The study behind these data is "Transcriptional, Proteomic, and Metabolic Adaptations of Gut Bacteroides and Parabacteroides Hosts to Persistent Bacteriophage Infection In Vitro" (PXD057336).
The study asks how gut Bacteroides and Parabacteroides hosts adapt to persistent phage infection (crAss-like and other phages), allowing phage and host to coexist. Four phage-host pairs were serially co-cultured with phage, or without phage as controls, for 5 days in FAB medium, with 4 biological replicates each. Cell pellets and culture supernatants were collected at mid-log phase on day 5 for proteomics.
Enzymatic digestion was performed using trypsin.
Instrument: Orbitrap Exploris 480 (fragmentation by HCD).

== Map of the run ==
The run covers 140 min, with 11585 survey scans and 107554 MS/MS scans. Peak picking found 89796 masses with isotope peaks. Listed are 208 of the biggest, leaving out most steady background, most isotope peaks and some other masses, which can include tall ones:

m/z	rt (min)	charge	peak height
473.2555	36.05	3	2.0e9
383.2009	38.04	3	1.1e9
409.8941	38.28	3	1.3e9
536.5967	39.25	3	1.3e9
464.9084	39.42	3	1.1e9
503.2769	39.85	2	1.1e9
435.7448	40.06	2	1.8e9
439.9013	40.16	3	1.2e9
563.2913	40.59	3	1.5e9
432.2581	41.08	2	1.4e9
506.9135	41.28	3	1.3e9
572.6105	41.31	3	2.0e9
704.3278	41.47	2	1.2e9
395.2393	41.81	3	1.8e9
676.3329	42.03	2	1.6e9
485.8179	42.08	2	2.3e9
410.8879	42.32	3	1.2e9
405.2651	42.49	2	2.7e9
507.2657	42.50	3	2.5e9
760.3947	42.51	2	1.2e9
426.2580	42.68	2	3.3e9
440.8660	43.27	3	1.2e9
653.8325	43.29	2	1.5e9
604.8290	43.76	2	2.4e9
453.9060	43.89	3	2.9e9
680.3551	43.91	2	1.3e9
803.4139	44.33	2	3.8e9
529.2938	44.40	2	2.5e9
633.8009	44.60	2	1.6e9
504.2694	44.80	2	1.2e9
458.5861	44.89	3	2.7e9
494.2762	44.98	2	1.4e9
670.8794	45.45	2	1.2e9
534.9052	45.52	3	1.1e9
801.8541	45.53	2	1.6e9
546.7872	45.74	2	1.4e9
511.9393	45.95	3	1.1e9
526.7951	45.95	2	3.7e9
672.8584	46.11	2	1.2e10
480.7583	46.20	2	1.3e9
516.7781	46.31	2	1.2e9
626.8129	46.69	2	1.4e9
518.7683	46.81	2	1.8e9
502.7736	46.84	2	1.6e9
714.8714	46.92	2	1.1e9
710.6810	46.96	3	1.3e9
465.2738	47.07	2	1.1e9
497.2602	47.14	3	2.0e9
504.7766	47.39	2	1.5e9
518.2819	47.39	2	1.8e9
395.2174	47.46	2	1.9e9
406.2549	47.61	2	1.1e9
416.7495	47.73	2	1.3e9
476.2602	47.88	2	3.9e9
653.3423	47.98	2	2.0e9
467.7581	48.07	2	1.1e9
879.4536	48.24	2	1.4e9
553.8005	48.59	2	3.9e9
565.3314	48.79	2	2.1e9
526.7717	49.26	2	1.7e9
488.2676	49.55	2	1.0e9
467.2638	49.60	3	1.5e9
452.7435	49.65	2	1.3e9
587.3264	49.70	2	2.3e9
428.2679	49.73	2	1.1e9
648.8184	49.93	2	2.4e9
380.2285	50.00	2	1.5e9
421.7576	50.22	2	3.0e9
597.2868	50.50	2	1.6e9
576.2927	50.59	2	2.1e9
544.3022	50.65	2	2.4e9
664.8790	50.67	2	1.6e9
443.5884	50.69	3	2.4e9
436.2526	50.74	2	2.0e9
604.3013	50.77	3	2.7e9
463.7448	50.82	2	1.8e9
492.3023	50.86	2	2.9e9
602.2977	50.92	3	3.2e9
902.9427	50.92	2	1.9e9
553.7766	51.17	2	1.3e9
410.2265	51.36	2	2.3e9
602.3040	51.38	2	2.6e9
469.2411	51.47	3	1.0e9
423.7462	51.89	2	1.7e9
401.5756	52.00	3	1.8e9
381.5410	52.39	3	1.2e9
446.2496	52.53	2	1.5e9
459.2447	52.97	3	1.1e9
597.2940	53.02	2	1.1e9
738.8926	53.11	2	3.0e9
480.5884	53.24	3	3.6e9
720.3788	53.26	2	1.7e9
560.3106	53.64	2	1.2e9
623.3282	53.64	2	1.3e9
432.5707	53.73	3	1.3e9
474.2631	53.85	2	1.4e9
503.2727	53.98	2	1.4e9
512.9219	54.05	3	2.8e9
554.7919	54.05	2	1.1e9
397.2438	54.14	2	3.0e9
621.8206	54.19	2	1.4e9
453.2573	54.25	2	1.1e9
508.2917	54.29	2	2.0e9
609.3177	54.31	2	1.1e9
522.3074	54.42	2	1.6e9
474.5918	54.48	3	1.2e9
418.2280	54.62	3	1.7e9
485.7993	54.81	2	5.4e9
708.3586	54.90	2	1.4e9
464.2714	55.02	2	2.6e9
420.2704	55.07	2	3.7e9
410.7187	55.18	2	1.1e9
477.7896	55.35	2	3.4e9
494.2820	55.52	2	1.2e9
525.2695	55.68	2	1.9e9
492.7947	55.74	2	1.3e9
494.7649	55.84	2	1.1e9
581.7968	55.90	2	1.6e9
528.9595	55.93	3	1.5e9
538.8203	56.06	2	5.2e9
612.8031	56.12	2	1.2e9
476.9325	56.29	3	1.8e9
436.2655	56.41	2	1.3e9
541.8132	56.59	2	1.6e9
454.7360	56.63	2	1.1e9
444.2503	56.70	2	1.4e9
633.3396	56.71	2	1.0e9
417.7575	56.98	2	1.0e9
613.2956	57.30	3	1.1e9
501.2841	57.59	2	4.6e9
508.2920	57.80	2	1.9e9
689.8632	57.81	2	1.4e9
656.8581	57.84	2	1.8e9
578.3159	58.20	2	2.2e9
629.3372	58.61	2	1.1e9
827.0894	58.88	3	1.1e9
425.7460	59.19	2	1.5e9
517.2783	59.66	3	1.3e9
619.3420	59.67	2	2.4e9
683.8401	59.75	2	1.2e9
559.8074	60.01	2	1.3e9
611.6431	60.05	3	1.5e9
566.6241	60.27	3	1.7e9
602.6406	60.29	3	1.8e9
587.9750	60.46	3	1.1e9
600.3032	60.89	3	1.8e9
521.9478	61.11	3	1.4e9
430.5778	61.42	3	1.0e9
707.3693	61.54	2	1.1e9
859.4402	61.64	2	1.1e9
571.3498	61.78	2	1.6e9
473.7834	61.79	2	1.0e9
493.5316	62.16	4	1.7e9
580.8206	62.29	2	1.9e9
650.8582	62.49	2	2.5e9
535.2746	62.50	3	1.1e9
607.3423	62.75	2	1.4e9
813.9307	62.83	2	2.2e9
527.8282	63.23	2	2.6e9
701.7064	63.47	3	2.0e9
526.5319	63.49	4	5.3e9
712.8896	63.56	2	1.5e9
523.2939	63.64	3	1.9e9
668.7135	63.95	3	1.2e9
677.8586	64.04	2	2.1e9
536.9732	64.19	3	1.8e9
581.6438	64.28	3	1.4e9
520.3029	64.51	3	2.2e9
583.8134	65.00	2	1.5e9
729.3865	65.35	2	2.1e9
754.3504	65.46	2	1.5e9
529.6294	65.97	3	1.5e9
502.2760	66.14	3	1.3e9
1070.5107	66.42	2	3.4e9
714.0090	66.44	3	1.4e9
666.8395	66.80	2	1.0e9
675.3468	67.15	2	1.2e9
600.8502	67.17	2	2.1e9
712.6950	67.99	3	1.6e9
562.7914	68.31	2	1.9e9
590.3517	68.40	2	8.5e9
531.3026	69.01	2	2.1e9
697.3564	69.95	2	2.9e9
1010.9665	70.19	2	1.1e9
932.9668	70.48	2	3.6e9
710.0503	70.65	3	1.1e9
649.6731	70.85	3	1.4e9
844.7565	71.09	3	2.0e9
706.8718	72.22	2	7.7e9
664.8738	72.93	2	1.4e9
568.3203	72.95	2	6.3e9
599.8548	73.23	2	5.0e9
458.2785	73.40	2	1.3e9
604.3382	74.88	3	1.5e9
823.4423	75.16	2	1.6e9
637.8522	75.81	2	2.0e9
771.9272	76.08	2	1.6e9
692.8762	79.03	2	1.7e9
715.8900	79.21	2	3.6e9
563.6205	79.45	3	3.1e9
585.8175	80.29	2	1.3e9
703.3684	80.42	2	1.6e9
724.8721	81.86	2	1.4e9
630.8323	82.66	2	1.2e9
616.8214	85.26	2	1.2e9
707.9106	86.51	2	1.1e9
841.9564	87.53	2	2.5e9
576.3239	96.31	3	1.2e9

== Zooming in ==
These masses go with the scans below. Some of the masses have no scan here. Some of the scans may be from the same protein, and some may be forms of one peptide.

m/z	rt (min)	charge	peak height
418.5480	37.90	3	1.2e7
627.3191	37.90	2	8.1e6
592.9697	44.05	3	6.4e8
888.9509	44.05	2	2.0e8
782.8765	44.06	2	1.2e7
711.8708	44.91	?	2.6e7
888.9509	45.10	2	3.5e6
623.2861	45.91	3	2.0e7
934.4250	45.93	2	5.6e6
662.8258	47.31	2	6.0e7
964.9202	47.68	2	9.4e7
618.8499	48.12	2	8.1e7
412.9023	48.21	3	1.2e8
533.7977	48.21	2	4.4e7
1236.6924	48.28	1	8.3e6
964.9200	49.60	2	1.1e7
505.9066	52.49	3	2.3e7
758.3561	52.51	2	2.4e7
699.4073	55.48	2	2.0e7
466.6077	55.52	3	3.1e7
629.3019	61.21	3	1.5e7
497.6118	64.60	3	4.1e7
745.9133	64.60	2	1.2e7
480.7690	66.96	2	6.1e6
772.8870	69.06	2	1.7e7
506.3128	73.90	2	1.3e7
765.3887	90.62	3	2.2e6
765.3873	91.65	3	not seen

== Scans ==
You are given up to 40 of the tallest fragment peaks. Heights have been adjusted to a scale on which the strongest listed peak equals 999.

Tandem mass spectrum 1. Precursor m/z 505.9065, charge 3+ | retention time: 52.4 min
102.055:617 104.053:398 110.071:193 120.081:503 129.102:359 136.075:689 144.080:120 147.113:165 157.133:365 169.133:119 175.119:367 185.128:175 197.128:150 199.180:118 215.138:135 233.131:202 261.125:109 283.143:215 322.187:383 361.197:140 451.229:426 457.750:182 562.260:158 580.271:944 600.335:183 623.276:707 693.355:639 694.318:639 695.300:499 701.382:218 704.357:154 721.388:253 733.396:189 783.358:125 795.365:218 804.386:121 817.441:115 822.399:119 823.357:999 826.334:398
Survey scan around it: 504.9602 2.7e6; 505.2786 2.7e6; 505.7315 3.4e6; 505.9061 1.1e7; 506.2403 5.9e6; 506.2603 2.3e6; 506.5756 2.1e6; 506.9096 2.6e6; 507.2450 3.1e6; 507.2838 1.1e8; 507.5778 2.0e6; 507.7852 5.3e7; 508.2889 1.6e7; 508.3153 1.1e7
Fragment annotation:
- 102.06: imm E
- 120.08: imm F
- 136.08: imm Y
- 175.12: y1
- 322.19: y2
- 451.23: y3
- 562.26: y4-H2O
- 580.27: y4
- 623.28: b5
- 693.36: y5
- 694.32: b6
- 795.37: a7
- 804.39: y6-H2O
- 822.40: y6
- 823.36: b7
Best candidate: TRYSDAELEEFR, probability 99%
Protein: Putative RNA polymerase-binding protein DksA (DW712_12070, A0A139KN34, Bacteroides intestinalis)

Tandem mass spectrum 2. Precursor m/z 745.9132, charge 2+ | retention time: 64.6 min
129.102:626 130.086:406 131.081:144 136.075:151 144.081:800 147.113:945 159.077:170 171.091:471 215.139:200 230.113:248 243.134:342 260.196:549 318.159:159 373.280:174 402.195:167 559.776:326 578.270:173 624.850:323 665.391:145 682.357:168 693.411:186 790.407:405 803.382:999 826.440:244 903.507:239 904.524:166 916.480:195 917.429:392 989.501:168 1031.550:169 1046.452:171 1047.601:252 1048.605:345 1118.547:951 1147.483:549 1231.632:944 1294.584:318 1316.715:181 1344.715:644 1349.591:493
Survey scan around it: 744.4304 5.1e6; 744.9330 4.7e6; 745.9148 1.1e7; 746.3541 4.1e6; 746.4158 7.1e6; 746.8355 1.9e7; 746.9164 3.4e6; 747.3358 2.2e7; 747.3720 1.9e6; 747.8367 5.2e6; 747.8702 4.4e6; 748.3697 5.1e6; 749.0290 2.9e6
Fragment annotation:
- 129.10: y1-H2O
- 130.09: y1-NH3
- 136.08: imm Y
- 147.11: y1
- 215.14: a2
- 243.13: b2
- 260.20: y2
- 373.28: y3
- 559.78: b9++
- 624.85: y10++
- 665.39: y5
- 826.44: b7
- 989.50: b8
- 1118.55: b9
- 1231.63: b10
- 1316.72: a11
- 1344.72: b11
Best candidate: LELAQRDYELLK, probability 98%
Protein: Putative RNA polymerase-binding protein DksA (DW712_12070, A0A139KN34, Bacteroides intestinalis)

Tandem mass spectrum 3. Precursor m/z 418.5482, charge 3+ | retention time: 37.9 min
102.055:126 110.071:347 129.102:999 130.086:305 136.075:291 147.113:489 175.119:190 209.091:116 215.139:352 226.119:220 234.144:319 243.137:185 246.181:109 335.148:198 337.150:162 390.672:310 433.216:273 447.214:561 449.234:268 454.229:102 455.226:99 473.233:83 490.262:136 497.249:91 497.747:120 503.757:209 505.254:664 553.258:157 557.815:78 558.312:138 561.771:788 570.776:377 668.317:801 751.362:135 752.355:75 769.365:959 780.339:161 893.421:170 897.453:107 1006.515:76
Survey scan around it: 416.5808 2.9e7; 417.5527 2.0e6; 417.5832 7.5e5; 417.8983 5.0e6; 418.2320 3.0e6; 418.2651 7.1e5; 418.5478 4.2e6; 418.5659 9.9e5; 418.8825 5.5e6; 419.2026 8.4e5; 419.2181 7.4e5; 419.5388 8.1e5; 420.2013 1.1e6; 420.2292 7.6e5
Fragment annotation:
- 102.06: imm E
- 136.08: imm Y
- 175.12: y1
- 215.14: a2
- 335.15: y2
- 449.23: y7++
- 473.23: internal-ENKT
- 497.25: y8-H2O++
- 497.75: y8-NH3++
- 505.25: y4
- 561.77: y9-H2O++
- 570.78: y9++
- 668.32: y5
- 751.36: y6-H2O
- 769.37: y6
- 897.45: y7
Best candidate: IENKTYGIC[Carbamidomethyl]R, probability 99%
Protein: Putative RNA polymerase-binding protein DksA (DW712_12070, A0A139KN34, Bacteroides intestinalis)

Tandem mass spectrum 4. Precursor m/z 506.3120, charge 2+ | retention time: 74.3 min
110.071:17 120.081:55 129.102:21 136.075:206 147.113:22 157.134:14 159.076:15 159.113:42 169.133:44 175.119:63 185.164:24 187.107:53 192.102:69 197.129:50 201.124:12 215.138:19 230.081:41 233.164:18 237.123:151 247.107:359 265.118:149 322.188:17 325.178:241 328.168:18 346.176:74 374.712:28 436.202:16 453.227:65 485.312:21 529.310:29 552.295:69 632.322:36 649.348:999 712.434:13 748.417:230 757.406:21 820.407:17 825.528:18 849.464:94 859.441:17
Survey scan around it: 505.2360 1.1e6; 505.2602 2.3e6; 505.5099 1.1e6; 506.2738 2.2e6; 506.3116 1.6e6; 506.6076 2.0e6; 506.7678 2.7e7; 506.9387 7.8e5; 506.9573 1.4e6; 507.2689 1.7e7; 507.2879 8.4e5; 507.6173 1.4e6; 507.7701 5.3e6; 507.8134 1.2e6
Fragment annotation:
- 129.10: y1-H2O
- 147.11: y1
- 159.11: a2
- 187.11: b2
- 485.31: y5
- 712.43: y7
- 825.53: y8
Best candidate: SVLNLPAIGK, probability 90%
Protein: KamA family protein (EAJ06_03170, A0A4Q5HKB6, Bacteroides intestinalis)
Probable co-eluting peptide: YTVPVMFR (2+, m/z 506.77): y1 175.12, b2 265.12, y2 322.19, y3 453.23, y4 552.30, y5 649.35, y6 748.42, y7 849.46

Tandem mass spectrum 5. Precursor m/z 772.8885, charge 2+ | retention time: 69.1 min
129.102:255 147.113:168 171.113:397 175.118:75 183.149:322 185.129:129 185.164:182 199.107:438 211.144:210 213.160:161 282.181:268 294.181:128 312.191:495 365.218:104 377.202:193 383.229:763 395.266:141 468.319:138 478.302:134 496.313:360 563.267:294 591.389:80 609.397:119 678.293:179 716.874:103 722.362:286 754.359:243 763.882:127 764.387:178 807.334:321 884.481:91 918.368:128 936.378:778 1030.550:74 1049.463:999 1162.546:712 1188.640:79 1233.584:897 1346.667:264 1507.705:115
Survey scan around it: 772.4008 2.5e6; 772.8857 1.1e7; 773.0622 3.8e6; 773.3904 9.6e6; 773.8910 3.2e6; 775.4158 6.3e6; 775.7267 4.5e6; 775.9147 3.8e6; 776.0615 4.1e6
Fragment annotation:
- 129.10: y1-H2O
- 147.11: y1
- 171.11: a2
- 183.15: internal-PI-CO
- 185.13: internal-IA
- 199.11: b2
- 211.14: internal-PI
- 282.18: internal-PIA
- 294.18: b3-H2O
- 312.19: b3
- 365.22: b4-H2O
- 377.20: y3
- 383.23: b4
- 395.27: internal-PIAL
- 468.32: a5
- 478.30: b5-H2O
- 496.31: b5
- 563.27: y5
- 591.39: b6-H2O
- 609.40: b6
- 678.29: y6
- 722.36: y13++
- 763.88: prec-H2O++
- 764.39: prec-H2O++ isotope
- 807.33: y7
- 918.37: y8-H2O
- 936.38: y8
- 1049.46: y9
- 1162.55: y10
- 1233.58: y11
- 1346.67: y12
Best candidate: TPIALLEEDGETEK, probability 99%
Protein: DUF4348 domain-containing protein (BILFYP9_04030, A0A6N2X0X5, Bacteroides intestinalis)

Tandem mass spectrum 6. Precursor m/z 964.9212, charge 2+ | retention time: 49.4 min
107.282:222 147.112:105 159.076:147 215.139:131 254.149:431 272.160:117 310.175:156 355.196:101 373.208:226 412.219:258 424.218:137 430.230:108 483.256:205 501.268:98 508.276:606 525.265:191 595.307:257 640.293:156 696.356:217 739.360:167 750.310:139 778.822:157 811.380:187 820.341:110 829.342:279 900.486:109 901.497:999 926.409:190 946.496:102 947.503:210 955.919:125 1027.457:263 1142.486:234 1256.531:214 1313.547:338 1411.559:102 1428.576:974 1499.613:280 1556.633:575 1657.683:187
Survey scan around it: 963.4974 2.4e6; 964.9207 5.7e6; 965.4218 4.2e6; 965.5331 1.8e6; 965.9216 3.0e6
Fragment annotation:
- 147.11: y1
- 159.08: b2
- 215.14: internal-LT
- 254.15: b3-H2O
- 272.16: b3
- 310.18: y2
- 355.20: b4-H2O
- 373.21: b4
- 412.22: b5-H2O
- 430.23: b5
- 483.26: b6-H2O
- 501.27: b6
- 508.28: y4
- 595.31: y5
- 696.36: y6
- 750.31: y14++
- 778.82: y15++
- 811.38: y7
- 820.34: y16-H2O++
- 829.34: y16++
- 926.41: y8
- 955.92: prec-H2O++
- 1027.46: y9
- 1142.49: y10
- 1256.53: y11
- 1313.55: y12
- 1411.56: y13-NH3
- 1428.58: y13
- 1499.61: y14
- 1556.63: y15
- 1657.68: y16
Best candidate: ASLTGADGNDTDDTSPTYK, probability 99%
Protein: Putative RNA polymerase-binding protein DksA (DW712_12070, A0A139KN34, Bacteroides intestinalis)

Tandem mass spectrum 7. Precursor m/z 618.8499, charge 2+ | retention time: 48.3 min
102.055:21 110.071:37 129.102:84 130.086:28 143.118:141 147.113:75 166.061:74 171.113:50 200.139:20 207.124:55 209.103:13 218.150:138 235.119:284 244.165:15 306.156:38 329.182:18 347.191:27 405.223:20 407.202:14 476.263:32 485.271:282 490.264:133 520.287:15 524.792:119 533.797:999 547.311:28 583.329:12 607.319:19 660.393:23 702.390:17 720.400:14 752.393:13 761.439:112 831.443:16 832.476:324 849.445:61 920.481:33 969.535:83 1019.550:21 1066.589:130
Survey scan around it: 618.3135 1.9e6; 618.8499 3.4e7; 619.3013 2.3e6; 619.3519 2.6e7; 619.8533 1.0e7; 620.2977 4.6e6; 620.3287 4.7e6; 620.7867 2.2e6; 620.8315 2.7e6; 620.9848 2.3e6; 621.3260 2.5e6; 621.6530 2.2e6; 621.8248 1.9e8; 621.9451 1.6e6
Fragment annotation:
- 102.06: imm E
- 110.07: imm H
- 129.10: y1-H2O
- 130.09: y1-NH3
- 143.12: a2
- 147.11: y1
- 171.11: b2
- 200.14: y2-H2O
- 207.12: internal-PH-CO
- 209.10: internal-HA
- 218.15: y2
- 235.12: internal-PH
- 306.16: internal-PHA
- 329.18: y3-H2O
- 347.19: y3
- 405.22: b4
- 407.20: internal-PHAT
- 476.26: b5
- 485.27: y9++
- 520.29: internal-PHATL
- 524.79: y10-H2O++
- 533.80: y10++
- 547.31: y5
- 583.33: y11++
- 607.32: internal-PHATLS
- 660.39: y6
- 761.44: y7
- 832.48: y8
- 969.54: y9
- 1019.55: b10
- 1066.59: y10
Best candidate: AVPHATLSIEAK, probability 99%
Protein: Putative RNA polymerase-binding protein DksA (DW712_12070, A0A139KN34, Bacteroides intestinalis)

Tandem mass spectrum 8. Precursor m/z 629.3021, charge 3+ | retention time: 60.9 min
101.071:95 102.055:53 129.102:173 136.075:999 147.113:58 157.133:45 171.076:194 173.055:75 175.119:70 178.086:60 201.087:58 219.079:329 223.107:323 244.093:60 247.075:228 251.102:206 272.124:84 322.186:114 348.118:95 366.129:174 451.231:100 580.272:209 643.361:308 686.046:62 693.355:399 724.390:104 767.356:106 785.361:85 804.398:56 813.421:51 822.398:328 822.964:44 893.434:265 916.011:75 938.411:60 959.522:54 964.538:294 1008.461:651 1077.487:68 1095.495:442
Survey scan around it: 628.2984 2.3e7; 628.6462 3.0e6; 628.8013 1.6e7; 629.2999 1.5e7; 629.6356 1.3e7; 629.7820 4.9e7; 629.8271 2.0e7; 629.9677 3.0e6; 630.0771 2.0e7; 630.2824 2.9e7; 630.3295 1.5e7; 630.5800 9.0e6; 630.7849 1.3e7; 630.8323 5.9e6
Relative to scan 1, this peptide measures about 370.19 Da heavier. Shared peaks include scan 1's y1, y2, y3, y4, y5 and y6.
Fragment annotation:
- 102.06: imm E
- 136.08: imm Y
- 175.12: y1
- 201.09: internal-AE
- 223.11: internal-YS-CO
- 251.10: internal-YS
- 322.19: y2
- 348.12: internal-YSD-H2O
- 366.13: internal-YSD
- 451.23: y3
- 580.27: y4
- 693.36: y5
- 822.40: y6
- 893.43: y7
- 1008.46: y8
- 1077.49: y9-H2O
- 1095.50: y9
Best candidate: [Acetyl]-AEKTRYSDAELEEFR, probability 65%; alternatively AEK[Acetyl]TRYSDAELEEFR, probability 35%
Protein: Putative RNA polymerase-binding protein DksA (DW712_12070, A0A139KN34, Bacteroides intestinalis)

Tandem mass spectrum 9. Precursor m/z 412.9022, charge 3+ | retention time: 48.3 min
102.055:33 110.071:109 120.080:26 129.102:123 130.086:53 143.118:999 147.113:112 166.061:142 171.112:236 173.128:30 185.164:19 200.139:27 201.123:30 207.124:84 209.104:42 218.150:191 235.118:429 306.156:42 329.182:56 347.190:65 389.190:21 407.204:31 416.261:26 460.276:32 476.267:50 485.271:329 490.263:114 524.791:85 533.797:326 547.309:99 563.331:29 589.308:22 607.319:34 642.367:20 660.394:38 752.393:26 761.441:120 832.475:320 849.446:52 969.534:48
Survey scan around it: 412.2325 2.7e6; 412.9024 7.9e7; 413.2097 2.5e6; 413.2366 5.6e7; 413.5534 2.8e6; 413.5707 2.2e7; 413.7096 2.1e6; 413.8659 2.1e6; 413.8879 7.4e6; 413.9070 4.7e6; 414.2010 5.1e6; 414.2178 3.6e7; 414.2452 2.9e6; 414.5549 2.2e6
Same neutral mass as scan 7, in a different charge state and at about the same time. Shared peaks include that scan's y3, y5, y6, y7, y8, y9, y9++ and y10++.
Fragment annotation:
- 102.06: imm E
- 110.07: imm H
- 129.10: y1-H2O
- 130.09: y1-NH3
- 143.12: a2
- 147.11: y1
- 171.11: b2
- 200.14: y2-H2O
- 201.12: y2-NH3
- 207.12: internal-PH-CO
- 209.10: internal-HA
- 218.15: y2
- 235.12: internal-PH
- 306.16: internal-PHA
- 329.18: y3-H2O
- 347.19: y3
- 407.20: internal-PHAT
- 460.28: y4
- 485.27: y9++
- 524.79: y10-H2O++
- 533.80: y10++
- 547.31: y5
- 607.32: internal-PHATLS
- 660.39: y6
- 761.44: y7
- 832.48: y8
- 969.53: y9
Best candidate: AVPHATLSIEAK, probability 99%
Protein: Putative RNA polymerase-binding protein DksA (DW712_12070, A0A139KN34, Bacteroides intestinalis)

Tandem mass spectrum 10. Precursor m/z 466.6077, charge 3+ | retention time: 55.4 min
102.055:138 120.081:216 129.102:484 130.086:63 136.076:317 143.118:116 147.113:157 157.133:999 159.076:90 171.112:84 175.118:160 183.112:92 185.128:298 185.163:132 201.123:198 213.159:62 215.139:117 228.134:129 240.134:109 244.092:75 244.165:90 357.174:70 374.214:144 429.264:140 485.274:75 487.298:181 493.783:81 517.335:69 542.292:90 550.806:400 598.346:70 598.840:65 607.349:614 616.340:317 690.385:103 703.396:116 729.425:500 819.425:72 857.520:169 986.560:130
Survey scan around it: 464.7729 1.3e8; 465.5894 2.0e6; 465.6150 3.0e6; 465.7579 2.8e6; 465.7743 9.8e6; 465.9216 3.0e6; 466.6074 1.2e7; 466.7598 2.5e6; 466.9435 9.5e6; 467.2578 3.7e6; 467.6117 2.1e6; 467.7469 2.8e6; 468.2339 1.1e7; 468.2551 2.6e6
Fragment annotation:
- 102.06: imm E
- 157.13: a2
- 175.12: y1
- 185.13: b2
- 228.13: internal-IN
- 244.09: internal-NE
- 357.17: internal-INE
- 374.21: y3
- 429.26: y7++
- 485.27: y8-NH3++
- 487.30: y4
- 493.78: y8++
- 542.29: y9-NH3++
- 550.81: y9++
- 598.35: y10-H2O++
- 598.84: y10-NH3++
- 607.35: y10++
- 616.34: y5
- 729.43: y6
- 857.52: y7
- 986.56: y8
Best candidate: AIINEKLELAQR, probability 99%
Protein: Putative RNA polymerase-binding protein DksA (DW712_12070, A0A139KN34, Bacteroides intestinalis)

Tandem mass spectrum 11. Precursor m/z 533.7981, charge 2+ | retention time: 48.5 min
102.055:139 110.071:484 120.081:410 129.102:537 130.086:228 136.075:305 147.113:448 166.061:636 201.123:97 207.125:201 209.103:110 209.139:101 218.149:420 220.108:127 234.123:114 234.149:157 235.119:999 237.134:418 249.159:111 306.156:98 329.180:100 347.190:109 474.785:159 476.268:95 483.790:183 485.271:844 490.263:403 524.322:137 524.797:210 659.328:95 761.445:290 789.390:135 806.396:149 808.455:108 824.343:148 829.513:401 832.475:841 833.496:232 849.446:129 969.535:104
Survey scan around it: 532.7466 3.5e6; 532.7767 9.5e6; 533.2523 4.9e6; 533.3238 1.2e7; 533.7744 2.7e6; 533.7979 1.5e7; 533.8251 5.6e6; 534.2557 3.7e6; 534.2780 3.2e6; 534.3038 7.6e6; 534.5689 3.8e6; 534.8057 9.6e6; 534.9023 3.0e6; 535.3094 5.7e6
Compared with scan 9, the neutral mass is about 170.10 Da lighter. The two peak together, so the shorter may have broken off the longer in the ion source. Shared peaks include scan 9's y1, y2, y3, y7, y8, y9 and y9++.
Fragment annotation:
- 102.06: imm E
- 110.07: imm H
- 129.10: y1-H2O
- 130.09: y1-NH3
- 147.11: y1
- 201.12: y2-NH3
- 207.13: a2
- 209.10: internal-HA
- 218.15: y2
- 235.12: b2
- 306.16: b3
- 329.18: y3-H2O
- 347.19: y3
- 476.27: y9-H2O++
- 485.27: y9++
- 524.80: prec-H2O++
- 761.45: y7
- 832.48: y8
- 849.45: b8
- 969.54: y9
Best candidate: PHATLSIEAK, probability 99%
Protein: Putative RNA polymerase-binding protein DksA (DW712_12070, A0A139KN34, Bacteroides intestinalis)

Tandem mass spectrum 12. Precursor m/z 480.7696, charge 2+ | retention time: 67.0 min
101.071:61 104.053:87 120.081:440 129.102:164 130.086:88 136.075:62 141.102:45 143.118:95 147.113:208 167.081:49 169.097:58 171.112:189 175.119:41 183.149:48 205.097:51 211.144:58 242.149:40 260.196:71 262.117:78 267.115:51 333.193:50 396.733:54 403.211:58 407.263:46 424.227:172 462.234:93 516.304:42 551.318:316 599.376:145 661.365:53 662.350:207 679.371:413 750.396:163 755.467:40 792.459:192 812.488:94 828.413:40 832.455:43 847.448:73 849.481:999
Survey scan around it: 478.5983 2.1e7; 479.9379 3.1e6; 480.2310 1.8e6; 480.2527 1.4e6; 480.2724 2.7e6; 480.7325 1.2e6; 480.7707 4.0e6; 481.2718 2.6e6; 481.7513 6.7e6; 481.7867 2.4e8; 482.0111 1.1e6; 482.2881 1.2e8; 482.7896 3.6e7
Fragment annotation:
- 104.05: imm M
- 136.08: imm Y
- 175.12: y1
- 183.15: a2
- 211.14: b2
- 403.21: y3
- 424.23: y7++
- 750.40: y6
- 847.45: y7
Best candidate: LPAYLPMR, probability 99%
Protein: KamA family protein (EAJ06_03170, A0A4Q5HKB6, Bacteroides intestinalis)
Probable co-eluting peptide: FGGVPLIEK (2+, m/z 480.28): y1 147.11, b2 205.10, b3 262.12, y5 599.38, y7 755.47, y8 812.49

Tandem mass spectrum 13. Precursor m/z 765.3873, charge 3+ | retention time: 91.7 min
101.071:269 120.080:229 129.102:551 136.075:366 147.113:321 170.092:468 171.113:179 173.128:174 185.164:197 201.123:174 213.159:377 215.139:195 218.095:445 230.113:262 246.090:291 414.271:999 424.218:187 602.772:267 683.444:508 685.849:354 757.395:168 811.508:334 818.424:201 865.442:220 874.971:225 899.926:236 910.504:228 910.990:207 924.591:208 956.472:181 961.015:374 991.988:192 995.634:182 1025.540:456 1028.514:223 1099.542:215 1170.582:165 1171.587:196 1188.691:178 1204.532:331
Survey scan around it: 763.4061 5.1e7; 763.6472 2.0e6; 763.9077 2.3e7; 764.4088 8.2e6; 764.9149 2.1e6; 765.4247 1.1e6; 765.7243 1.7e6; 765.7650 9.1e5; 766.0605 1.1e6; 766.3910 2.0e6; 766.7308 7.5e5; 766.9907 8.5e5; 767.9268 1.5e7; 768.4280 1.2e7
Fragment annotation:
- 120.08: imm F
- 171.11: a2
- 899.93: y15++
- 956.47: y16++
- 991.99: y17++
- 1025.54: y8
Best candidate: TPIALLEEDGETEKTFPFTR, probability 60%
Protein: DUF4348 domain-containing protein (BILFYP9_04030, A0A6N2X0X5, Bacteroides intestinalis), if the peptide is right
Probable co-eluting peptide: EIESRPVTSATQALQGLVPGLK (3+, m/z 765.42): y1 147.11, y4 414.27, y7 683.44, y8 811.51, y9 924.59

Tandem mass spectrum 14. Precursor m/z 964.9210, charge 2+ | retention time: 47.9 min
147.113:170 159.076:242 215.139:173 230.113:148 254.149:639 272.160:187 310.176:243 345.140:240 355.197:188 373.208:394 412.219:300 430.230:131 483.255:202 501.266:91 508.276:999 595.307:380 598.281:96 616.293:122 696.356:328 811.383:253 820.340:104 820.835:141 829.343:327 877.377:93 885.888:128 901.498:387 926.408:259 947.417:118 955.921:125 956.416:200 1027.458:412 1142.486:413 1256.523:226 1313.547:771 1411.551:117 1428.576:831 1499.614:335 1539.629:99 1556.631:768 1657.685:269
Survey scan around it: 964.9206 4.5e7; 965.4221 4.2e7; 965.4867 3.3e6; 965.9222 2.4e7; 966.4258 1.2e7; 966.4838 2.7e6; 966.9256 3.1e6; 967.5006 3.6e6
Same precursor as scan 6, but 2 min earlier. The peaks in common include that scan's y10, y11, y12, y13, y14, y15, y16 and y16++.
Fragment annotation:
- 147.11: y1
- 159.08: b2
- 215.14: internal-LT
- 230.11: internal-TGA
- 254.15: b3-H2O
- 272.16: b3
- 310.18: y2
- 345.14: internal-TGAD
- 355.20: b4-H2O
- 373.21: b4
- 412.22: b5-H2O
- 430.23: b5
- 483.26: b6-H2O
- 501.27: b6
- 508.28: y4
- 595.31: y5
- 598.28: b7-H2O
- 616.29: b7
- 696.36: y6
- 811.38: y7
- 820.34: y16-H2O++
- 820.84: y16-NH3++
- 829.34: y16++
- 877.38: y17-NH3++
- 885.89: y17++
- 926.41: y8
- 955.92: prec-H2O++
- 956.42: prec-NH3++
- 1027.46: y9
- 1142.49: y10
- 1256.52: y11
- 1313.55: y12
- 1411.55: y13-NH3
- 1428.58: y13
- 1499.61: y14
- 1556.63: y15
- 1657.69: y16
Best candidate: ASLTGADGNDTDDTSPTYK, probability 99%
Protein: Putative RNA polymerase-binding protein DksA (DW712_12070, A0A139KN34, Bacteroides intestinalis)

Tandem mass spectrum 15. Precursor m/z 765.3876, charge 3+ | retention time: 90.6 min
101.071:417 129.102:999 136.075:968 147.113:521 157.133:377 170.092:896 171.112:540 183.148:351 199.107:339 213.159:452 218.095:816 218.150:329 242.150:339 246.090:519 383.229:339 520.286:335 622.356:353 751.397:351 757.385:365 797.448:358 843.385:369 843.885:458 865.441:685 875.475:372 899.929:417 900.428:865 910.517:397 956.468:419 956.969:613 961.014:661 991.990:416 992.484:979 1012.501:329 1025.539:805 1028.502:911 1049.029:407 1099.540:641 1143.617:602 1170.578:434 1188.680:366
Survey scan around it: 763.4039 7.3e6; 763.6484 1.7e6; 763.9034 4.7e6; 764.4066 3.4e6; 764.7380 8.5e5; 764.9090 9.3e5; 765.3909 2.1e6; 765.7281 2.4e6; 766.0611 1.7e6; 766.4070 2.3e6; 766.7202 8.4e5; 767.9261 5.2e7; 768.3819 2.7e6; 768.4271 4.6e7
Fragment annotation:
- 171.11: a2
- 199.11: b2
- 383.23: b4
- 520.29: y4
- 843.39: y14++
- 843.89: y14++ isotope
- 899.93: y15++
- 900.43: y15++ isotope
- 956.47: y16++
- 956.97: y16++ isotope
- 991.99: y17++
- 992.48: y17++ isotope
- 1025.54: y8
Best candidate: TPIALLEEDGETEKTFPFTR, probability 90%
Protein: DUF4348 domain-containing protein (BILFYP9_04030, A0A6N2X0X5, Bacteroides intestinalis)
Probable co-eluting peptide: LGIAAQSVGLSQAAYNEGLAYAK (3+, m/z 765.73): y1 147.11, y2 218.15, y6 622.36, y7 751.40, b9 797.45, y8 865.44, y9 1028.50, y10 1099.54, y11 1170.58

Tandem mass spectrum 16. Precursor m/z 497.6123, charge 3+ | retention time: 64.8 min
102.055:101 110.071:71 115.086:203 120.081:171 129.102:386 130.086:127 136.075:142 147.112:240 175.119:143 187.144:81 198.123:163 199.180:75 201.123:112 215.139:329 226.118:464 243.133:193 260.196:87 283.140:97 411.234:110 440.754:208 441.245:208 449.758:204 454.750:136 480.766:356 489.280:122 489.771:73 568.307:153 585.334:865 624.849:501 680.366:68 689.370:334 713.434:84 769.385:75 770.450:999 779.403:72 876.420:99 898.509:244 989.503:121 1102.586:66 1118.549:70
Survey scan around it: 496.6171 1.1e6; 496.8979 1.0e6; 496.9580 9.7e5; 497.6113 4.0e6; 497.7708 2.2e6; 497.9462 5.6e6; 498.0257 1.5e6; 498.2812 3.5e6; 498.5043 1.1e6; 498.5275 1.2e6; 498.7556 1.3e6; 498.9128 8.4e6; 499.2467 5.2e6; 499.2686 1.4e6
Same neutral mass as scan 2, at another charge and at about the same time. Recurring here: that scan's b2, b8, b9, y1, y2 and y10++.
Fragment annotation:
- 102.06: imm E
- 129.10: y1-H2O
- 130.09: y1-NH3
- 136.08: imm Y
- 147.11: y1
- 187.14: y3++
- 215.14: a2
- 243.13: b2
- 260.20: y2
- 568.31: y9++
- 624.85: y10++
- 680.37: y11-H2O++
- 689.37: y11++
- 989.50: b8
- 1118.55: b9
Best candidate: LELAQRDYELLK, probability 99%
Protein: Putative RNA polymerase-binding protein DksA (DW712_12070, A0A139KN34, Bacteroides intestinalis)

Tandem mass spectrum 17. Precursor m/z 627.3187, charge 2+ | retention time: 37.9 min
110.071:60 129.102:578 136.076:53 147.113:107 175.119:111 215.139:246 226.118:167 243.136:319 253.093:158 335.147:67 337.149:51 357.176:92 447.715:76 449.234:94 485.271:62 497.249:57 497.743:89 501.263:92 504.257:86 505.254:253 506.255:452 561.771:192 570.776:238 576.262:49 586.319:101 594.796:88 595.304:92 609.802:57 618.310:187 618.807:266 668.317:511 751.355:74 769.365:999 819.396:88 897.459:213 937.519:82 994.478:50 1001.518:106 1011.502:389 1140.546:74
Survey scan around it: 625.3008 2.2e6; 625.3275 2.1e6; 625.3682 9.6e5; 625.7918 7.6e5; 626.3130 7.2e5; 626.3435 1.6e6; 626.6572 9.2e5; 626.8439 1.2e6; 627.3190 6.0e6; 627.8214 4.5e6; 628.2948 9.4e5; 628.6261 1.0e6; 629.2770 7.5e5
Same neutral mass as scan 3, at another charge and at about the same time. Recurring here: that scan's y1, y2, y4, y5, y6, y7, y7++ and y9++.
Fragment annotation:
- 136.08: imm Y
- 175.12: y1
- 215.14: a2
- 243.14: b2
- 335.15: y2
- 357.18: b3
- 449.23: y7++
- 485.27: b4
- 497.25: y8-H2O++
- 497.74: y8-NH3++
- 505.25: y4
- 506.26: y8++
- 561.77: y9-H2O++
- 570.78: y9++
- 586.32: b5
- 618.31: prec-H2O++
- 618.81: prec-NH3++
- 668.32: y5
- 751.36: y6-H2O
- 769.37: y6
- 897.46: y7
- 994.48: y8-NH3
- 1011.50: y8
- 1140.55: y9
Best candidate: IENKTYGIC[Carbamidomethyl]R, probability 99%
Protein: Putative RNA polymerase-binding protein DksA (DW712_12070, A0A139KN34, Bacteroides intestinalis)

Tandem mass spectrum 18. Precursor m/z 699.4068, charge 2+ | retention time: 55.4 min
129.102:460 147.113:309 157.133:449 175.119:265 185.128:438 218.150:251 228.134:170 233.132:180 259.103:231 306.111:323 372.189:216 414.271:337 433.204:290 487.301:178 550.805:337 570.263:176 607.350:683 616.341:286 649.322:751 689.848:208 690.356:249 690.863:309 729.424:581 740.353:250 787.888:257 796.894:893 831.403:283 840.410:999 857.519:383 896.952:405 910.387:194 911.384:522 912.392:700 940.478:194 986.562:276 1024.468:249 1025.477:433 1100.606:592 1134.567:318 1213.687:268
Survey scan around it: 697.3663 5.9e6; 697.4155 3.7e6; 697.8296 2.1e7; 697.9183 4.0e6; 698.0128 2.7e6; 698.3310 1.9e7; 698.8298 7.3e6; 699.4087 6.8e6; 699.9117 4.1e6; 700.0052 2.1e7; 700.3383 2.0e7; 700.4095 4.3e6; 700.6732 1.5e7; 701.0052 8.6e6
The same neutral mass as scan 10, in a different charge state and at about the same time. Recurring here: that scan's y1, y4, y5, y6, y7, y8, y9++ and y10++.
Fragment annotation:
- 157.13: a2
- 175.12: y1
- 185.13: b2
- 487.30: y4
- 550.81: y9++
- 607.35: y10++
- 616.34: y5
- 729.42: y6
- 857.52: y7
- 986.56: y8
- 1100.61: y9
- 1213.69: y10
Best candidate: AIINEKLELAQR, probability 99%
Protein: Putative RNA polymerase-binding protein DksA (DW712_12070, A0A139KN34, Bacteroides intestinalis)
Probable co-eluting peptide: GSNLIGDAAYEER (2+, m/z 697.83): b3 259.10, b4 372.19, y3 433.20, y8 910.39

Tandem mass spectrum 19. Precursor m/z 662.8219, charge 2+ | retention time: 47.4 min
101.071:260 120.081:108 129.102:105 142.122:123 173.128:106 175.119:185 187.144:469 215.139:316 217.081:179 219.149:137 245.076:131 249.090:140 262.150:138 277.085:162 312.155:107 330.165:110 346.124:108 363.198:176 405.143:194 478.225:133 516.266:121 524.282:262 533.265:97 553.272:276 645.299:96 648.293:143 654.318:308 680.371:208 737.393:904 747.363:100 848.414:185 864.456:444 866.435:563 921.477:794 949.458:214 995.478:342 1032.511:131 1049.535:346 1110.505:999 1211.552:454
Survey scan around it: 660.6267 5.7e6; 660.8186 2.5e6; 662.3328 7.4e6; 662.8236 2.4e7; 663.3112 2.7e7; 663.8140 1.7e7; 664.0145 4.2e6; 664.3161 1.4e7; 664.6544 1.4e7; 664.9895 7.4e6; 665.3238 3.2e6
Fragment annotation:
- 175.12: y1
- 187.14: a2
- 215.14: b2
- 217.08: internal-TD
- 245.08: internal-DE
- 262.15: y2
- 312.16: b3-H2O
- 330.17: b3
- 346.12: internal-TDE
- 524.28: y4
- 680.37: y6
- 737.39: y7
- 866.44: y8
- 995.48: y9
- 1110.51: y10
- 1211.55: y11
Best candidate: ITDEEGGVYVSR, probability 99%
Protein: DUF4348 domain-containing protein (BILFYP9_04030, A0A6N2X0X5, Bacteroides intestinalis)
Probable co-eluting peptide: M[Oxidation]EQGPLTGSYAR (2+, m/z 663.31): b2 277.09, b3 405.14, y5 553.27, y6 654.32, y8 864.46, y9 921.48, y10 1049.54

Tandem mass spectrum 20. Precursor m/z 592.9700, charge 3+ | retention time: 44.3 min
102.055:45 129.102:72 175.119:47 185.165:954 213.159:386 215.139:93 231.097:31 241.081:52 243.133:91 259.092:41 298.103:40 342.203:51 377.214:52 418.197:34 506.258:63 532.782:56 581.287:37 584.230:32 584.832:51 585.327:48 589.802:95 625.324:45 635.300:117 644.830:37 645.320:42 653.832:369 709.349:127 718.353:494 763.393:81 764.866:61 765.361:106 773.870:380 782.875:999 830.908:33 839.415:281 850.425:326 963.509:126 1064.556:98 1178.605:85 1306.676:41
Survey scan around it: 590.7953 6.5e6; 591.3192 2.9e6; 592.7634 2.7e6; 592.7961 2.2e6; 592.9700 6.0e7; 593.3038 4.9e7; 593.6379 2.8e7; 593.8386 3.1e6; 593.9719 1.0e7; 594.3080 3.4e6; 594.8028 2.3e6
Fragment annotation:
- 102.06: imm E
- 175.12: y1
- 185.17: a2
- 213.16: b2
- 215.14: internal-TL
- 231.10: internal-ET
- 241.08: internal-EE-H2O
- 243.13: internal-LE
- 259.09: internal-EE
- 342.20: b3
- 377.21: y3
- 506.26: y4
- 532.78: y9++
- 581.29: b6-H2O
- 589.80: y10++
- 625.32: y11++
- 635.30: y5
- 644.83: y12-H2O++
- 645.32: y12-NH3++
- 653.83: y12++
- 709.35: y13-H2O++
- 718.35: y13++
- 763.39: y6
- 773.87: y14-H2O++
- 782.88: y14++
- 830.91: y15-NH3++
- 839.42: y15++
- 850.43: y7
- 963.51: y8
- 1064.56: y9
- 1178.61: y10
Best candidate: VLEEGANTLSKEETTR, probability 99%
Protein: Putative RNA polymerase-binding protein DksA (DW712_12070, A0A139KN34, Bacteroides intestinalis)

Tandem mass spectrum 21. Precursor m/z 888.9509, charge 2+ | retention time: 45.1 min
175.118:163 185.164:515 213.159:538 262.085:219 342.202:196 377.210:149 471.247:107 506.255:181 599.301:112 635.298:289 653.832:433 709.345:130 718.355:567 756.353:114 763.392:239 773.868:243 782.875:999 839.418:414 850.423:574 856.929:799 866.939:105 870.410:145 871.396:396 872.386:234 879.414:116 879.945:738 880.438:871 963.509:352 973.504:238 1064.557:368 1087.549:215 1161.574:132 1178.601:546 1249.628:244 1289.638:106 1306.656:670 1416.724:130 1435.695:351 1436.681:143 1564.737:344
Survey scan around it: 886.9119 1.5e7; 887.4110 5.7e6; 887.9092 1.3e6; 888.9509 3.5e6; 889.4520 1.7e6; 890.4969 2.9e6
The same neutral mass as scan 20, at another charge. Recurring here: scan 20's y7, y8, y9, y10, y12++, y13++, y14++ and y15++.
Fragment annotation:
- 175.12: y1
- 185.16: a2
- 213.16: b2
- 342.20: b3
- 377.21: y3
- 471.25: b4
- 506.26: y4
- 599.30: b6
- 635.30: y5
- 653.83: y12++
- 709.35: y13-H2O++
- 718.36: y13++
- 763.39: y6
- 773.87: y14-H2O++
- 782.88: y14++
- 839.42: y15++
- 850.42: y7
- 879.95: prec-H2O++
- 880.44: prec-NH3++
- 963.51: y8
- 1064.56: y9
- 1161.57: y10-NH3
- 1178.60: y10
- 1249.63: y11
- 1289.64: y12-NH3
- 1306.66: y12
- 1435.70: y13
- 1564.74: y14
Best candidate: VLEEGANTLSKEETTR, probability 99%
Protein: Putative RNA polymerase-binding protein DksA (DW712_12070, A0A139KN34, Bacteroides intestinalis)

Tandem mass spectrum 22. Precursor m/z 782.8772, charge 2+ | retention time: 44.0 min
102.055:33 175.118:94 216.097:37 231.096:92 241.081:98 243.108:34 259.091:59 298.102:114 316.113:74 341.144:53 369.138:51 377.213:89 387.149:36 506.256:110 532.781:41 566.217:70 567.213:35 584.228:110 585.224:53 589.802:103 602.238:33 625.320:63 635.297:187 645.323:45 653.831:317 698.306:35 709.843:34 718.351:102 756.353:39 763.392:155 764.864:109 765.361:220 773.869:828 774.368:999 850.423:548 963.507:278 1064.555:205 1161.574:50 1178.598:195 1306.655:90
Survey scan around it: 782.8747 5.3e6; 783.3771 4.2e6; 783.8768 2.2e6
Relative to scan 21, this peptide measures about 212.15 Da lighter. Shared peaks include that scan's y6, y7, y8, y9, y10, y12, y12++ and y13++. Shifted by that mass: that scan's b6 to 387.15 (b4 here).
Fragment annotation:
- 102.06: a1
- 175.12: y1
- 216.10: internal-NT
- 231.10: a2
- 241.08: b2-H2O
- 243.11: internal-GAN
- 259.09: b2
- 298.10: b3-H2O
- 316.11: b3
- 369.14: b4-H2O
- 377.21: y3
- 387.15: b4
- 506.26: y4
- 532.78: y9++
- 584.23: b6-H2O
- 589.80: y10++
- 602.24: b6
- 625.32: y11++
- 635.30: y5
- 645.32: y12-NH3++
- 653.83: y12++
- 709.84: y13-NH3++
- 718.35: y13++
- 763.39: y6
- 773.87: prec-H2O++
- 774.37: prec-H2O++ isotope
- 850.42: y7
- 963.51: y8
- 1064.56: y9
- 1161.57: y10-NH3
- 1178.60: y10
- 1306.66: y12
Best candidate: EEGANTLSKEETTR, probability 99%
Protein: Putative RNA polymerase-binding protein DksA (DW712_12070, A0A139KN34, Bacteroides intestinalis)

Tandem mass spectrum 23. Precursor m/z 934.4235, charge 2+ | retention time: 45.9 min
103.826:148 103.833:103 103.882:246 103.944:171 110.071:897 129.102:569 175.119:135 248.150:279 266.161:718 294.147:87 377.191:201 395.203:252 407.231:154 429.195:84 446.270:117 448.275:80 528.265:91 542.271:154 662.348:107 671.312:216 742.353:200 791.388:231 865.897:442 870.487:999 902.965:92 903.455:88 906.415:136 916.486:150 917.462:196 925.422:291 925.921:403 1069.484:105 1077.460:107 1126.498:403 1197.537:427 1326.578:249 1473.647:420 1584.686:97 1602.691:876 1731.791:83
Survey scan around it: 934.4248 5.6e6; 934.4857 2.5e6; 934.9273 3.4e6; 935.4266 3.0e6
Fragment annotation:
- 110.07: imm H
- 175.12: y1
- 248.15: b2-H2O
- 266.16: b2
- 377.19: b3-H2O
- 395.20: b3
- 446.27: y4
- 542.27: b4
- 662.35: y6
- 671.31: b5
- 742.35: b6
- 791.39: y7
- 865.90: y15++
- 906.42: y8
- 925.42: prec-H2O++
- 925.92: prec-H2O++ isotope
- 1069.48: y9
- 1077.46: b9
- 1126.50: y10
- 1197.54: y11
- 1326.58: y12
- 1473.65: y13
- 1584.69: y14-H2O
- 1602.69: y14
Best candidate: HKEFEAGYDESEASLR, probability 99%
Protein: DUF4348 domain-containing protein (BILFYP9_04030, A0A6N2X0X5, Bacteroides intestinalis)

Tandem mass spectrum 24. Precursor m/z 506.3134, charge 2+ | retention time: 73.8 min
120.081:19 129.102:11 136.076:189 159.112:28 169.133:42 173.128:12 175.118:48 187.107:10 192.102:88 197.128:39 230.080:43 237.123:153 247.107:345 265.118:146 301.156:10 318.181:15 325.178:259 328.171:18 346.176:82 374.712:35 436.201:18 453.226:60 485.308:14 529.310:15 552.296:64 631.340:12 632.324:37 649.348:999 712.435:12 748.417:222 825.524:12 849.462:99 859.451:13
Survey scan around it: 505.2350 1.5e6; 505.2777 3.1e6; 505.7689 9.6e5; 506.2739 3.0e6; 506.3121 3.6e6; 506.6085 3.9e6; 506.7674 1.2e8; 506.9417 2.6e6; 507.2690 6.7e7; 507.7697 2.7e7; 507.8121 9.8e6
Same precursor as scan 4 and at about the same time. The peaks in common include scan 4's b2, y5, y7 and y8.
Fragment annotation:
- 129.10: y1-H2O
- 159.11: a2
- 187.11: b2
- 485.31: y5
- 712.44: y7
- 825.52: y8
Best candidate: SVLNLPAIGK, probability 90%
Protein: KamA family protein (EAJ06_03170, A0A4Q5HKB6, Bacteroides intestinalis)
Probable co-eluting peptide: YTVPVMFR (2+, m/z 506.77): y1 175.12, b2 265.12, y3 453.23, y4 552.30, y5 649.35, y6 748.42, y7 849.46

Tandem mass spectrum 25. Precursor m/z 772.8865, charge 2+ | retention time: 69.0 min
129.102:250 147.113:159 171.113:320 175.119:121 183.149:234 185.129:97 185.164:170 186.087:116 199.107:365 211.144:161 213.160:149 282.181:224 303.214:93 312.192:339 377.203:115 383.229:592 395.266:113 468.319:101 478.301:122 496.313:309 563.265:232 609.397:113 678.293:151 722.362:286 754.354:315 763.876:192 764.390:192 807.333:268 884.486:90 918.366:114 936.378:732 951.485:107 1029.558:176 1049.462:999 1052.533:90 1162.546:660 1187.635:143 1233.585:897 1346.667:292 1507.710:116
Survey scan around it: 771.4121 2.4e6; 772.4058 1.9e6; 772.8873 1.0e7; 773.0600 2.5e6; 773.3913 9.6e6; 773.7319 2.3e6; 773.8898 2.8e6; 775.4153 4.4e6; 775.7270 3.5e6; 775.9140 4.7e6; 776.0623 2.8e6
The same precursor as scan 5 and at about the same time. Recurring here: that scan's y6, y7, y8, y9, y10, y11, y12 and y13++.
Fragment annotation:
- 129.10: y1-H2O
- 147.11: y1
- 171.11: a2
- 183.15: internal-PI-CO
- 185.13: internal-IA
- 199.11: b2
- 211.14: internal-PI
- 282.18: internal-PIA
- 312.19: b3
- 377.20: y3
- 383.23: b4
- 395.27: internal-PIAL
- 468.32: a5
- 478.30: b5-H2O
- 496.31: b5
- 563.27: y5
- 609.40: b6
- 678.29: y6
- 722.36: y13++
- 763.88: prec-H2O++
- 807.33: y7
- 918.37: y8-H2O
- 936.38: y8
- 1049.46: y9
- 1162.55: y10
- 1233.59: y11
- 1346.67: y12
Best candidate: TPIALLEEDGETEK, probability 99%
Protein: DUF4348 domain-containing protein (BILFYP9_04030, A0A6N2X0X5, Bacteroides intestinalis)

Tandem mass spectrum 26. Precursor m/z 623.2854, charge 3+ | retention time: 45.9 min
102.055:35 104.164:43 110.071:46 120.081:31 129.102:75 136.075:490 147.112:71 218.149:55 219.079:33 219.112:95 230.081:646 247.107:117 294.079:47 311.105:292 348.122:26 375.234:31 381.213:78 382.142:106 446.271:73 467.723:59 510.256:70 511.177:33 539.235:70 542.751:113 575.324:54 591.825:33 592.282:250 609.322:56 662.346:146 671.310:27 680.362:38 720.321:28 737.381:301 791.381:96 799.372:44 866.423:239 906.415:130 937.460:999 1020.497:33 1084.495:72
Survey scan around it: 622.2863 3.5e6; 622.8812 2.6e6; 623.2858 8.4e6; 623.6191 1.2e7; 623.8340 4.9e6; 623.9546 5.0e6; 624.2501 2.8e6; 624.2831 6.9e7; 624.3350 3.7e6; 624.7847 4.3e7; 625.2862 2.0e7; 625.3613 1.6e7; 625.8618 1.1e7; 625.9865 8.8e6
The same neutral mass as scan 23, at another charge and at about the same time. Recurring here: scan 23's b5, y4, y6, y7 and y8.
Fragment annotation:
- 102.06: imm E
- 110.07: imm H
- 120.08: imm F
- 136.08: imm Y
- 375.23: y3
- 446.27: y4
- 539.24: b9++
- 662.35: y6
- 671.31: b5
- 791.38: y7
- 799.37: b7
- 906.42: y8
Best candidate: HKEFEAGYDESEASLR, probability 99%
Protein: DUF4348 domain-containing protein (BILFYP9_04030, A0A6N2X0X5, Bacteroides intestinalis)
Probable co-eluting peptide: YM[Oxidation]AEGAVEYAK (2+, m/z 624.28): y1 147.11, y2 218.15, b2 311.11, y3 381.21, b3 382.14, y4 510.26, y5 609.32, y6 680.36, y7 737.38, y8 866.42, y9 937.46, y10 1084.50

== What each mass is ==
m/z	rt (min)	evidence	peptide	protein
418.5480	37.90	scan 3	IENKTYGIC[Carbamidomethyl]R	Putative RNA polymerase-binding protein DksA (A0A139KN34)
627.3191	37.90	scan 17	IENKTYGIC[Carbamidomethyl]R	Putative RNA polymerase-binding protein DksA (A0A139KN34)
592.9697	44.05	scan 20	VLEEGANTLSKEETTR	Putative RNA polymerase-binding protein DksA (A0A139KN34)
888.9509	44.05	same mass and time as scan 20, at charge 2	VLEEGANTLSKEETTR	Putative RNA polymerase-binding protein DksA (A0A139KN34)
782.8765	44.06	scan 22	EEGANTLSKEETTR	Putative RNA polymerase-binding protein DksA (A0A139KN34)
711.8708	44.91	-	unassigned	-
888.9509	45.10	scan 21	VLEEGANTLSKEETTR	Putative RNA polymerase-binding protein DksA (A0A139KN34)
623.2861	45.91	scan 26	HKEFEAGYDESEASLR	DUF4348 domain-containing protein (A0A6N2X0X5)
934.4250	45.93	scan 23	HKEFEAGYDESEASLR	DUF4348 domain-containing protein (A0A6N2X0X5)
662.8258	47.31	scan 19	ITDEEGGVYVSR	DUF4348 domain-containing protein (A0A6N2X0X5)
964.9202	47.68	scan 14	ASLTGADGNDTDDTSPTYK	Putative RNA polymerase-binding protein DksA (A0A139KN34)
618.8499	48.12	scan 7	AVPHATLSIEAK	Putative RNA polymerase-binding protein DksA (A0A139KN34)
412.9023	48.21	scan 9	AVPHATLSIEAK	Putative RNA polymerase-binding protein DksA (A0A139KN34)
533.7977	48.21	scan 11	PHATLSIEAK	Putative RNA polymerase-binding protein DksA (A0A139KN34)
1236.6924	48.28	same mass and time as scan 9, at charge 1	AVPHATLSIEAK	Putative RNA polymerase-binding protein DksA (A0A139KN34)
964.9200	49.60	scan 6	ASLTGADGNDTDDTSPTYK	Putative RNA polymerase-binding protein DksA (A0A139KN34)
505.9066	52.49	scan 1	TRYSDAELEEFR	Putative RNA polymerase-binding protein DksA (A0A139KN34)
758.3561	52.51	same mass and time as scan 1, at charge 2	TRYSDAELEEFR	Putative RNA polymerase-binding protein DksA (A0A139KN34)
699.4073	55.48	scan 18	AIINEKLELAQR	Putative RNA polymerase-binding protein DksA (A0A139KN34)
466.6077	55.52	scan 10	AIINEKLELAQR	Putative RNA polymerase-binding protein DksA (A0A139KN34)
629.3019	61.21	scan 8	[Acetyl]-AEKTRYSDAELEEFR (site uncertain)	Putative RNA polymerase-binding protein DksA (A0A139KN34)
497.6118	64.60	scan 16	LELAQRDYELLK	Putative RNA polymerase-binding protein DksA (A0A139KN34)
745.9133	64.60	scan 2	LELAQRDYELLK	Putative RNA polymerase-binding protein DksA (A0A139KN34)
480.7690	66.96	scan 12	LPAYLPMR	KamA family protein (A0A4Q5HKB6)
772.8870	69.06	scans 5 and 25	TPIALLEEDGETEK	DUF4348 domain-containing protein (A0A6N2X0X5)
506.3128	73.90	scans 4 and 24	SVLNLPAIGK	KamA family protein (A0A4Q5HKB6)
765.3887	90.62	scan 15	TPIALLEEDGETEKTFPFTR	DUF4348 domain-containing protein (A0A6N2X0X5)
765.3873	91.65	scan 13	TPIALLEEDGETEKTFPFTR (uncertain)	DUF4348 domain-containing protein (A0A6N2X0X5), if the peptide is right

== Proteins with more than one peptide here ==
- Scans 1, 2, 3, 6, 7, 8, 9, 10, 11, 14, 16, 17, 18, 20, 21 and 22: 10 peptides of Putative RNA polymerase-binding protein DksA (DW712_12070, A0A139KN34, Bacteroides intestinalis). These scans cover residues 2-69, 88-97 and 110-121 of its 126 residues.
- Scans 4, 12 and 24: 2 peptides of KamA family protein (EAJ06_03170, A0A4Q5HKB6, Bacteroides intestinalis). These scans cover residues 423-430 and 588-597 of its 697 residues.
- Scans 5, 15, 19, 23, 25 and 26: 4 peptides of DUF4348 domain-containing protein (BILFYP9_04030, A0A6N2X0X5, Bacteroides intestinalis). These scans cover residues 54-73, 89-100 and 108-123 of its 171 residues. Scan 13 may belong here too.